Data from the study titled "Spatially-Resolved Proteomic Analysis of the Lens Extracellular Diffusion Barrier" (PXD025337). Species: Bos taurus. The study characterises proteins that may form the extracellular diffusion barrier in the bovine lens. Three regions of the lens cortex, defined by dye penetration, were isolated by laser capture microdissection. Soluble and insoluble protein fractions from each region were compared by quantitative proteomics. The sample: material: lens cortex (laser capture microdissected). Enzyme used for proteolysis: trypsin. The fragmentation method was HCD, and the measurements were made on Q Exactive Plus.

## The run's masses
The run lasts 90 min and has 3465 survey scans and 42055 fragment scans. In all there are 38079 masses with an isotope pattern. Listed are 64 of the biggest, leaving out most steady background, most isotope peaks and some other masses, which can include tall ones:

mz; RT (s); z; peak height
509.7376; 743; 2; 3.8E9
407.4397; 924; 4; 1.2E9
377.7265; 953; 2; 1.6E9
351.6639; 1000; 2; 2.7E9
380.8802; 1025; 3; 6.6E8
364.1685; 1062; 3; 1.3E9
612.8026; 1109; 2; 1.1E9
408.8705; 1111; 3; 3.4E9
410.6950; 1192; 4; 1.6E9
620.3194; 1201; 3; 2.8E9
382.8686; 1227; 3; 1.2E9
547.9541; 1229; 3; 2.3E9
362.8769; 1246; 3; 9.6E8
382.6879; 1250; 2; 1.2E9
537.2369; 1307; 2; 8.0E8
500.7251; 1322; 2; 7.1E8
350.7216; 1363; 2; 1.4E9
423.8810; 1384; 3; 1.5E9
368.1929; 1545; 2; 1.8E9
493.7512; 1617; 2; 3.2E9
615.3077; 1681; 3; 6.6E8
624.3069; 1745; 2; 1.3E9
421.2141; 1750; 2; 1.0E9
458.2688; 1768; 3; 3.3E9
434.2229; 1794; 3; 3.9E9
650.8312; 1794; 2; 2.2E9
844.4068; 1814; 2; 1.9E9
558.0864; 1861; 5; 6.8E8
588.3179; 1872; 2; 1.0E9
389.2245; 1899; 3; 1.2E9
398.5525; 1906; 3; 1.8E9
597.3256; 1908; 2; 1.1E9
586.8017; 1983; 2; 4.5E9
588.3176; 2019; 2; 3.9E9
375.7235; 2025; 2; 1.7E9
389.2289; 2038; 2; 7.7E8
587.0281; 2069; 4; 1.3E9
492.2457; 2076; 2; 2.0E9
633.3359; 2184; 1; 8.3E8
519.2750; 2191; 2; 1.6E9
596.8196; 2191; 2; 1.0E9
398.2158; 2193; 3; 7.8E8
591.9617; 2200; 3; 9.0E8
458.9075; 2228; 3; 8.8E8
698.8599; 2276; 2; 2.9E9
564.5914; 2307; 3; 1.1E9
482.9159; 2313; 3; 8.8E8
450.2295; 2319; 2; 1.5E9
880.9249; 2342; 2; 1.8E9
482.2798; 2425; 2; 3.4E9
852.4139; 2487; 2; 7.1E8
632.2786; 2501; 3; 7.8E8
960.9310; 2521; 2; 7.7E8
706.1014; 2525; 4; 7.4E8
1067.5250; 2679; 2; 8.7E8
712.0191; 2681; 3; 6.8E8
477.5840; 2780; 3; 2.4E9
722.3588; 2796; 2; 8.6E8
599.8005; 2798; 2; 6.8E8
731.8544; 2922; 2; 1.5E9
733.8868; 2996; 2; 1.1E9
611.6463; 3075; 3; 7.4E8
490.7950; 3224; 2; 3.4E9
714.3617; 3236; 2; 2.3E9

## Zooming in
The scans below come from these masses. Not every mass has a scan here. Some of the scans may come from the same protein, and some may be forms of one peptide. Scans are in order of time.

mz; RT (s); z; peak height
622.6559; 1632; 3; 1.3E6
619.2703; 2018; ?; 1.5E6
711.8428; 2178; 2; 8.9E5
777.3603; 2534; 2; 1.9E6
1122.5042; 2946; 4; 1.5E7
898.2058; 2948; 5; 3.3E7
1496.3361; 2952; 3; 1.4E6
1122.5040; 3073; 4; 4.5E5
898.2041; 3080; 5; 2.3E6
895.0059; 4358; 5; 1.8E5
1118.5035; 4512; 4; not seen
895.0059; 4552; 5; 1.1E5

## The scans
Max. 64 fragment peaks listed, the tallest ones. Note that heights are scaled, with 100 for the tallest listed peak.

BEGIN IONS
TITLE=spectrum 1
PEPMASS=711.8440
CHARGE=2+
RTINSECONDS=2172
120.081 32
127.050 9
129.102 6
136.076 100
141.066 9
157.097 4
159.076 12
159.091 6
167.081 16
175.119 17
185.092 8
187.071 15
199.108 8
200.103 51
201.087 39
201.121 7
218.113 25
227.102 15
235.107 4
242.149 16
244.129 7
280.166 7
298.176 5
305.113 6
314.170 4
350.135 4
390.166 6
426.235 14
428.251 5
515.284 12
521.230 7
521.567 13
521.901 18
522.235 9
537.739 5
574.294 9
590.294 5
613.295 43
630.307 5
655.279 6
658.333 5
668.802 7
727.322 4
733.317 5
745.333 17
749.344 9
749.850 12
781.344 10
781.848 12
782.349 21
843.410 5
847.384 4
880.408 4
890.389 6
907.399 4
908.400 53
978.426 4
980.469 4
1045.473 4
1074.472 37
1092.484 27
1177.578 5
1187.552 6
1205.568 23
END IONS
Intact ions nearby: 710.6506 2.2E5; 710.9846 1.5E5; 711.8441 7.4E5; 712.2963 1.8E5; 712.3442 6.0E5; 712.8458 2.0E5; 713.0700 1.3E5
Peak labels:
- 218.113: y2 +QA
- 428.251: b4
- 515.284: b5 +S
- 630.307: b6 +D
- 745.333: b7 +D
- 908.400: b8 +Y
- 1092.484: b10 +PS
- 1205.568: b11 +L
- 200.103: y2-H2O
- 201.087: y2-NH3
- 314.170: y3-NH3
- 727.322: b7-H2O
- 890.389: b8-H2O
- 1074.472: b10-H2O
- 537.739: b10-H2O²⁺
- 1187.552: b11-H2O
- 880.408: a8
- 1177.578: a11
- 157.097: internal PS-CO
- 159.076: internal GE-CO
- 167.081: internal PS-H2O
- 185.092: internal PS
- 187.071: internal GE
- 201.121: internal LS
- 242.149: internal LQ
- 280.166: internal PSL-H2O
- 298.176: internal PSL
- 426.235: internal PSLQ
- 136.076: immonium Y
Peptide call: KGELSDDYPSLQA [99%]

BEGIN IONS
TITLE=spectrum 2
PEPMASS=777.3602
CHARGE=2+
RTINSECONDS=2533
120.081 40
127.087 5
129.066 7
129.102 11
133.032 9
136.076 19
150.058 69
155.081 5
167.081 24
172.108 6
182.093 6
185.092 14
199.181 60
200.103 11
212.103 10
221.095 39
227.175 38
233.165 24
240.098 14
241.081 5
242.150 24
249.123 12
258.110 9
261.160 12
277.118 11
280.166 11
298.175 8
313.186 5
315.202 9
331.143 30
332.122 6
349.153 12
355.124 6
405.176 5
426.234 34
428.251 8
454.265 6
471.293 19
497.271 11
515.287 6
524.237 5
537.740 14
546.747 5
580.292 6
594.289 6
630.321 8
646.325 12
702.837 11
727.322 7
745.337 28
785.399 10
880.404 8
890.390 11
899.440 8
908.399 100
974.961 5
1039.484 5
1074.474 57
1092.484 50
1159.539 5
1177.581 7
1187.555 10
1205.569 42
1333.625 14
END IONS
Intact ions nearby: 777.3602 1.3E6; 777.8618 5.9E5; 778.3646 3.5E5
Compared with scan 1, this peptide measures about 131.03 Da heavier. The peaks in common include that scan's b4, b5, b7, b8, b10 and b11. Moved by the same mass: that scan's y2 to 349.153 (y3 here).
Peak labels:
- 150.058: y1 +M
- 221.095: y2 +A
- 349.153: y3 +Q
- 646.325: y6 +PSL
- 428.251: b4
- 515.287: b5 +S
- 745.337: b7 +DD
- 908.399: b8 +Y
- 1092.484: b10 +PS
- 546.747: b10²⁺
- 1205.569: b11 +L
- 1333.625: b12 +Q
- 702.837: b13²⁺ +A
- 331.143: y3-H2O
- 497.271: b5-H2O
- 727.322: b7-H2O
- 890.390: b8-H2O
- 1074.474: b10-H2O
- 537.740: b10-H2O²⁺
- 1187.555: b11-H2O
- 594.289: b11-H2O²⁺
- 880.404: a8
- 1177.581: a11
- 167.081: internal PS-H2O
- 172.108: internal QA-CO
- 185.092: internal PS
- 200.103: internal QA
- 242.150: internal LQ
- 280.166: internal PSL-H2O
- 298.175: internal PSL
- 313.186: internal LQA
- 426.234: internal PSLQ
- 136.076: immonium Y
Peptide call: KGELSDDYPSLQAM [99%]

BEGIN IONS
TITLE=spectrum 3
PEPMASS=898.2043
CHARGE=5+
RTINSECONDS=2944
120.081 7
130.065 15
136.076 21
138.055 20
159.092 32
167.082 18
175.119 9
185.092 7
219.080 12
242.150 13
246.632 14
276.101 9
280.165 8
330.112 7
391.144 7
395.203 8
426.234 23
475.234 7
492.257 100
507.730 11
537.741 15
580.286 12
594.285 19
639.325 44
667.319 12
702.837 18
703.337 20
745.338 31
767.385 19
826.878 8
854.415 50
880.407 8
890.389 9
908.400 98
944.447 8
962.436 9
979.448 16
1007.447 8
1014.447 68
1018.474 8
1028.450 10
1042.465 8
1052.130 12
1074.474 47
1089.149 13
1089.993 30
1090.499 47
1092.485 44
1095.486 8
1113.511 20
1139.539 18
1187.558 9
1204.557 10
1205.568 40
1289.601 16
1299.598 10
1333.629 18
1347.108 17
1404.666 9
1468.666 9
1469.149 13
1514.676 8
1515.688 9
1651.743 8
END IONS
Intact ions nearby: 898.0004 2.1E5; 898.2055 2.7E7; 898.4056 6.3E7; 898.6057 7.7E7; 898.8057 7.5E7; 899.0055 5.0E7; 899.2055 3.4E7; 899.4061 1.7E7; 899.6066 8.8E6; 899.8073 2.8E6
Against scan 2, this peptide measures about 2933.28 Da heavier. The peaks in common include scan 2's b7, b8, b10, b11, b12 and b13²⁺.
Peak labels:
- 175.119: y1 +R
- 395.203: y3 +GY
- 492.257: y4 +P
- 246.632: y4²⁺
- 639.325: y5 +F
- 767.385: y6 +Q
- 854.415: y7 +S
- 1014.447: y8 +C(cam)
- 507.730: y8²⁺
- 1113.511: y9 +V
- 1299.598: y10 +W
- 1514.676: y13 +SGA
- 1651.743: y14 +H
- 944.447: y16²⁺ +HV
- 1089.993: y19²⁺ +GSF
- 1139.539: y20²⁺ +V
- 1289.601: y23²⁺ +GNE
- 1347.108: y24²⁺ +D
- 1468.666: y26²⁺ +GW
- 979.448: y26³⁺
- 1028.450: y27³⁺ +M(ox)
- 1052.130: y28³⁺ +A
- 745.338: b7
- 908.400: b8 +Y
- 1092.485: b10 +PS
- 1205.568: b11 +L
- 1333.629: b12 +Q
- 667.319: b12²⁺
- 1404.666: b13 +A
- 702.837: b13²⁺
- 475.234: y4-NH3
- 890.389: b8-H2O
- 1074.474: b10-H2O
- 537.741: b10-H2O²⁺
- 1187.558: b11-H2O
- 594.285: b11-H2O²⁺
- 880.407: a8
- 167.082: internal PS-H2O
- 185.092: internal PS
- 219.080: internal AM(ox)
- 242.150: internal LQ
- 276.101: internal AM(ox)G
- 391.144: internal M(ox)GW
- 426.234: internal PSLQ
- 120.081: immonium F
- 136.076: immonium Y
- 159.092: immonium W
- 703.337: b13²⁺ iso1
- 1090.499: y19²⁺ iso1
- 1515.688: y13 iso1
Peptide call: KGELSDDYPSLQAM(ox)GWDGNEVGSFHVHSGAWVC(cam)SQFPGYR [98%]

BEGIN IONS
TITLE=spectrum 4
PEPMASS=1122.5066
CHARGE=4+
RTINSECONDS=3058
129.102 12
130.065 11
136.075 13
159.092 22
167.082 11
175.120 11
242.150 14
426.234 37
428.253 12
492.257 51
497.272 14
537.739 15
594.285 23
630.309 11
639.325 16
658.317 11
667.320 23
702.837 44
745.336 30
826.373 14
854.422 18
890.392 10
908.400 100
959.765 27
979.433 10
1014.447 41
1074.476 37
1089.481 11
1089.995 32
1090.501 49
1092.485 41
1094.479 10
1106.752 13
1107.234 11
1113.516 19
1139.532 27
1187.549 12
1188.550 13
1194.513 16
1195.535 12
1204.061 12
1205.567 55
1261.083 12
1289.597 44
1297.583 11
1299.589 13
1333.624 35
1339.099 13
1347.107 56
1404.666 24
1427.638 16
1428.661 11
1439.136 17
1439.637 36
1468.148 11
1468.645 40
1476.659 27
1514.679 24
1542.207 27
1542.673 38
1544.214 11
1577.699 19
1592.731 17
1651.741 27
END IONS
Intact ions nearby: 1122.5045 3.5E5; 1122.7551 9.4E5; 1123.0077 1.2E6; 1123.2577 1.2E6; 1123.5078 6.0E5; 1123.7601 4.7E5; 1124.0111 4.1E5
The same neutral mass as scan 3, at another charge, but 2 min later. Recurring here: that scan's y13, y14, y19²⁺, y20²⁺, y23²⁺, y24²⁺, y26²⁺ and y26³⁺.
Peak labels:
- 175.120: y1 +R
- 492.257: y4 +PGY
- 639.325: y5 +F
- 854.422: y7 +SQ
- 1014.447: y8 +C(cam)
- 1113.516: y9 +V
- 1299.589: y10 +W
- 1427.638: y12 +GA
- 1514.679: y13 +S
- 1651.741: y14 +H
- 826.373: y14²⁺
- 1089.995: y19²⁺
- 1139.532: y20²⁺ +V
- 1204.061: y21²⁺ +E
- 1261.083: y22²⁺ +N
- 1289.597: y23²⁺ +G
- 1347.107: y24²⁺ +D
- 1468.645: y26²⁺ +GW
- 979.433: y26³⁺
- 1577.699: y28²⁺ +AM(ox)
- 428.253: b4
- 630.309: b6 +SD
- 745.336: b7 +D
- 908.400: b8 +Y
- 1092.485: b10 +PS
- 1205.567: b11 +L
- 1333.624: b12 +Q
- 667.320: b12²⁺
- 1404.666: b13 +A
- 702.837: b13²⁺
- 1195.535: y21-NH3²⁺
- 497.272: b5-H2O
- 890.392: b8-H2O
- 1074.476: b10-H2O
- 537.739: b10-H2O²⁺
- 1187.549: b11-H2O
- 1188.550: b11-NH3
- 594.285: b11-H2O²⁺
- 658.317: b12-H2O²⁺
- 242.150: internal LQ
- 426.234: internal PSLQ
- 136.075: immonium Y
- 159.092: immonium W
- 1090.501: y19²⁺ iso1
Peptide call: KGELSDDYPSLQAM(ox)GWDGNEVGSFHVHSGAWVC(cam)SQFPGYR [95%]

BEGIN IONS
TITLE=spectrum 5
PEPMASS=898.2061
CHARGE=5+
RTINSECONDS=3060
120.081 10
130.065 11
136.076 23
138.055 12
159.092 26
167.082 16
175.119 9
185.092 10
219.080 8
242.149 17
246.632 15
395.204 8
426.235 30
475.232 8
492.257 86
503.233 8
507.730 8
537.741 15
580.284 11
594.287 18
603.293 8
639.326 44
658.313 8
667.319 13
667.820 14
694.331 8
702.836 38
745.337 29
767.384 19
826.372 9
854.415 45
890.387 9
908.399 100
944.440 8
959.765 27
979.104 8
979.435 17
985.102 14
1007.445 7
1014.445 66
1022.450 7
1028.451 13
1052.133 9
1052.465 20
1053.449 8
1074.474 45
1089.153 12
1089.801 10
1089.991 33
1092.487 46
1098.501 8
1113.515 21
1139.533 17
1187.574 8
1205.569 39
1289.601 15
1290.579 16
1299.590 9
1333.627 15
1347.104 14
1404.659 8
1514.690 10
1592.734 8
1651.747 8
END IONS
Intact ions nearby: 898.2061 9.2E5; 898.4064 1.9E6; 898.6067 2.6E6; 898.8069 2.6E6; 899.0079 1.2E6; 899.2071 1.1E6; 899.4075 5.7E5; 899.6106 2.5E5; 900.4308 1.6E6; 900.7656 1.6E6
The same neutral mass as scan 4, at another charge and at about the same time. The peaks in common include scan 4's y13, y14, y14²⁺, y19²⁺, y20²⁺, y23²⁺, y24²⁺ and y26³⁺.
Peak labels:
- 175.119: y1 +R
- 395.204: y3 +GY
- 492.257: y4 +P
- 246.632: y4²⁺
- 639.326: y5 +F
- 767.384: y6 +Q
- 854.415: y7 +S
- 1014.445: y8 +C(cam)
- 507.730: y8²⁺
- 1113.515: y9 +V
- 1299.590: y10 +W
- 1514.690: y13 +SGA
- 1651.747: y14 +H
- 826.372: y14²⁺
- 944.440: y16²⁺ +HV
- 1089.991: y19²⁺ +GSF
- 1139.533: y20²⁺ +V
- 1289.601: y23²⁺ +GNE
- 1347.104: y24²⁺ +D
- 979.435: y26³⁺ +GW
- 1028.451: y27³⁺ +M(ox)
- 1052.133: y28³⁺ +A
- 745.337: b7
- 908.399: b8 +Y
- 503.233: b9²⁺ +P
- 1092.487: b10 +S
- 1205.569: b11 +L
- 603.293: b11²⁺
- 1333.627: b12 +Q
- 667.319: b12²⁺
- 1404.659: b13 +A
- 702.836: b13²⁺
- 475.232: y4-NH3
- 890.387: b8-H2O
- 1074.474: b10-H2O
- 537.741: b10-H2O²⁺
- 594.287: b11-H2O²⁺
- 658.313: b12-H2O²⁺
- 694.331: b13-NH3²⁺
- 167.082: internal PS-H2O
- 185.092: internal PS
- 219.080: internal AM(ox)
- 242.149: internal LQ
- 426.235: internal PSLQ
- 120.081: immonium F
- 136.076: immonium Y
- 159.092: immonium W
- 667.820: b12²⁺ iso1
- 1052.465: y28³⁺ iso1
Peptide call: KGELSDDYPSLQAM(ox)GWDGNEVGSFHVHSGAWVC(cam)SQFPGYR [98%]

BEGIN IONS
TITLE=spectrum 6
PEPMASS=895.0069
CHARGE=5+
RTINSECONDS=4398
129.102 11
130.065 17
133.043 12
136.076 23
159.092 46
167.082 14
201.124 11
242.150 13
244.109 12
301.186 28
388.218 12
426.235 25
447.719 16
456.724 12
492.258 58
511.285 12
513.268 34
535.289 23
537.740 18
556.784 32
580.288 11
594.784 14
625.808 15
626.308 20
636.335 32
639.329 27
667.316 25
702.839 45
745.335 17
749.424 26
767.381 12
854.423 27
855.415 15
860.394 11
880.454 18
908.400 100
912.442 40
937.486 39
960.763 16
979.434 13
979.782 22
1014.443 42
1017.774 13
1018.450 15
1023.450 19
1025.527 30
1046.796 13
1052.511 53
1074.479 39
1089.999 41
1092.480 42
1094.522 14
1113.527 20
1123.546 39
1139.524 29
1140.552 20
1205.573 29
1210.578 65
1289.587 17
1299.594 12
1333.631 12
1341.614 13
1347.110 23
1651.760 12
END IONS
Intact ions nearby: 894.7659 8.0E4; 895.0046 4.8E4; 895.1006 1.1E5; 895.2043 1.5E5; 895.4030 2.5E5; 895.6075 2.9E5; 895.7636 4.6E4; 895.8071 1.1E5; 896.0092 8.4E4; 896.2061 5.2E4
Relative to scan 3, this peptide measures about 15.99 Da lighter. Recurring here: that scan's y9, y10, y14, y19²⁺, y20²⁺, y23²⁺, y24²⁺ and y26³⁺. Moved by the same mass, divided by the ion's charge: scan 3's y28³⁺ to 1046.796.
Peak labels:
- 492.258: y4
- 639.329: y5 +F
- 767.381: y6 +Q
- 854.423: y7 +S
- 1014.443: y8 +C(cam)
- 1113.527: y9 +V
- 1299.594: y10 +W
- 1651.760: y14
- 1089.999: y19²⁺
- 1139.524: y20²⁺ +V
- 1289.587: y23²⁺ +GNE
- 1347.110: y24²⁺ +D
- 979.434: y26³⁺ +GW
- 1046.796: y28³⁺ +AM
- 745.335: b7
- 908.400: b8 +Y
- 1092.480: b10 +PS
- 1205.573: b11 +L
- 1333.631: b12 +Q
- 667.316: b12²⁺
- 702.839: b13²⁺ +A
- 1074.479: b10-H2O
- 537.740: b10-H2O²⁺
- 594.784: b11-NH3²⁺
- 201.124: internal LS
- 242.150: internal LQ
- 244.109: internal GW
- 426.235: internal PSLQ
- 133.043: immonium C(cam)
- 136.076: immonium Y
- 159.092: immonium W
Peptide call: KGELSDDYPSLQAMGWDGNEVGSFHVHSGAWVC(cam)SQFPGYR [90%]
Probable second peptide in the scan: LPSNVDQSALSC(cam)SLSADGMLTFSGPK/3 at m/z 894.76, with y3 301.186, y4 388.218, b5 511.285, y5 535.289, y6 636.335, y7 749.424, y8 880.454, b9 912.442, y9 937.486, b10 1025.527, y10 1052.511, y11 1123.546, y12 1210.578

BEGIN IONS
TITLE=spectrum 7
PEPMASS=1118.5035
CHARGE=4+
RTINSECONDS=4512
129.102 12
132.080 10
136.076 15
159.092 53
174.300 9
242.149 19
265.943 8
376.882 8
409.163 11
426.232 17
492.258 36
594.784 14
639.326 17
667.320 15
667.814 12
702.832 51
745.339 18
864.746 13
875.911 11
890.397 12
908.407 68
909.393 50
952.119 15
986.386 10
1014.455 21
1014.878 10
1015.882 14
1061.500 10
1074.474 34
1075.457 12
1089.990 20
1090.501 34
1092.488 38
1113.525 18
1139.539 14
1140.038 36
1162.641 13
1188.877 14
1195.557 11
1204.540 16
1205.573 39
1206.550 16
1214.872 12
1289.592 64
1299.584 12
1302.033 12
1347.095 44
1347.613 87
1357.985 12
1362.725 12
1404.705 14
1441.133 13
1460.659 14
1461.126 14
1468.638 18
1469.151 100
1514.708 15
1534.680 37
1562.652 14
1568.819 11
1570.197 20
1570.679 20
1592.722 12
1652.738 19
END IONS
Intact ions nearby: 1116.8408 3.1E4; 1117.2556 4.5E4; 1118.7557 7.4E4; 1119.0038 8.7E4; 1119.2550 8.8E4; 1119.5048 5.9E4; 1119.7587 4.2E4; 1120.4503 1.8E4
Same neutral mass as scan 6, in a different charge state, but 2 min later. The peaks in common include that scan's y5, y8, y9, y10, y19²⁺, y20²⁺, y23²⁺ and y24²⁺.
Peak labels:
- 492.258: y4
- 639.326: y5 +F
- 1014.455: y8 +C(cam)SQ
- 1113.525: y9 +V
- 1299.584: y10 +W
- 1514.708: y13 +SGA
- 875.911: y15²⁺ +VH
- 1061.500: y18²⁺ +SFH
- 1089.990: y19²⁺ +G
- 1139.539: y20²⁺ +V
- 1289.592: y23²⁺ +GNE
- 1347.095: y24²⁺ +D
- 1468.638: y26²⁺ +GW
- 745.339: b7
- 908.407: b8 +Y
- 1092.488: b10 +PS
- 1205.573: b11 +L
- 667.320: b12²⁺ +Q
- 702.832: b13²⁺ +A
- 1592.722: b15 +MG
- 1206.550: b33³⁺
- 1195.557: y21-NH3²⁺
- 890.397: b8-H2O
- 1074.474: b10-H2O
- 1075.457: b10-NH3
- 594.784: b11-NH3²⁺
- 242.149: internal LQ
- 426.232: internal PSLQ
- 136.076: immonium Y
- 159.092: immonium W
- 1090.501: y19²⁺ iso1
- 1140.038: y20²⁺ iso1
Peptide call: KGELSDDYPSLQAMGWDGNEVGSFHVHSGAWVC(cam)SQFPGYR [99%]

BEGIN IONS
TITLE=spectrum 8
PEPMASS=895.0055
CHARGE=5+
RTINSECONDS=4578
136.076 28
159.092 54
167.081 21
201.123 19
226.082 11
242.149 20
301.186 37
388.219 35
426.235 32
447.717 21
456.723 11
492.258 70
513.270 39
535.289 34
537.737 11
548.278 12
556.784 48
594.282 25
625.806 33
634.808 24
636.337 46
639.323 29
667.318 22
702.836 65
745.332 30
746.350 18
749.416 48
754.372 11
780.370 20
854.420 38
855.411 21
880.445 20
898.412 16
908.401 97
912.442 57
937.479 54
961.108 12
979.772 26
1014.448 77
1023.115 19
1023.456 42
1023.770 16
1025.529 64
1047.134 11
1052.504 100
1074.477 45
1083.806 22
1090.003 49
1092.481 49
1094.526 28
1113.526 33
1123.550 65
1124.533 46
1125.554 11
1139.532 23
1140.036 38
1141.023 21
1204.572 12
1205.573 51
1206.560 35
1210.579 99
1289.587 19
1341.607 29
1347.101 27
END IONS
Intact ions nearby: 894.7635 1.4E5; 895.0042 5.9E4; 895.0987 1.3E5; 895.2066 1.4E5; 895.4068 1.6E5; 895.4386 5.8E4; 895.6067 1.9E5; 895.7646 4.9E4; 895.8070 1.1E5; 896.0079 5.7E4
The same neutral mass as scan 7, at another charge. Recurring here: that scan's y4, y5, y8, y9, y19²⁺, y20²⁺, y23²⁺ and y24²⁺.
Peak labels:
- 492.258: y4
- 639.323: y5 +F
- 854.420: y7 +SQ
- 1014.448: y8 +C(cam)
- 1113.526: y9 +V
- 1090.003: y19²⁺
- 1139.532: y20²⁺ +V
- 1289.587: y23²⁺ +GNE
- 1347.101: y24²⁺ +D
- 898.412: y24³⁺
- 1023.115: y27³⁺ +MGW
- 745.332: b7
- 908.401: b8 +Y
- 1092.481: b10 +PS
- 1205.573: b11 +L
- 667.318: b12²⁺ +Q
- 702.836: b13²⁺ +A
- 1074.477: b10-H2O
- 537.737: b10-H2O²⁺
- 594.282: b11-H2O²⁺
- 201.123: internal LS
- 242.149: internal LQ
- 426.235: internal PSLQ
- 136.076: immonium Y
- 159.092: immonium W
- 1023.456: y27³⁺ iso1
- 1140.036: y20²⁺ iso1
Peptide call: KGELSDDYPSLQAMGWDGNEVGSFHVHSGAWVC(cam)SQFPGYR [90%]
Probable second peptide in the scan: LPSNVDQSALSC(cam)SLSADGMLTFSGPK/3 at m/z 894.76, with y3 301.186, y4 388.219, y5 535.289, y6 636.337, y7 749.416, b7 754.372, b9 912.442, y9 937.479, b10 1025.529, y10 1052.504, y11 1123.550, y12 1210.579

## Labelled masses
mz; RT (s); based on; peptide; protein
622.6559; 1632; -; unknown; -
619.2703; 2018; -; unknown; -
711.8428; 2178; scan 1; KGELSDDYPSLQA; CRYBA4
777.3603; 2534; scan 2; KGELSDDYPSLQAM; CRYBA4
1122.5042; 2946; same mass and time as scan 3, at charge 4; KGELSDDYPSLQAM(ox)GWDGNEVGSFHVHSGAWVC(cam)SQFPGYR; CRYBA4
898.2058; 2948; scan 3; KGELSDDYPSLQAM(ox)GWDGNEVGSFHVHSGAWVC(cam)SQFPGYR; CRYBA4
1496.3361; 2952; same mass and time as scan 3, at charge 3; KGELSDDYPSLQAM(ox)GWDGNEVGSFHVHSGAWVC(cam)SQFPGYR; CRYBA4
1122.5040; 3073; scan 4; KGELSDDYPSLQAM(ox)GWDGNEVGSFHVHSGAWVC(cam)SQFPGYR; CRYBA4
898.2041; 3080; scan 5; KGELSDDYPSLQAM(ox)GWDGNEVGSFHVHSGAWVC(cam)SQFPGYR; CRYBA4
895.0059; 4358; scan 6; KGELSDDYPSLQAMGWDGNEVGSFHVHSGAWVC(cam)SQFPGYR; CRYBA4
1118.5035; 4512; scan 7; KGELSDDYPSLQAMGWDGNEVGSFHVHSGAWVC(cam)SQFPGYR; CRYBA4
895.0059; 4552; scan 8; KGELSDDYPSLQAMGWDGNEVGSFHVHSGAWVC(cam)SQFPGYR; CRYBA4

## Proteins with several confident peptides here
- Scans 1, 2, 3, 4, 5, 6, 7 and 8: 3 peptides of Beta-crystallin A4 (CRYBA4, P11842). These scans cover residues 133-172 of its 210 residues.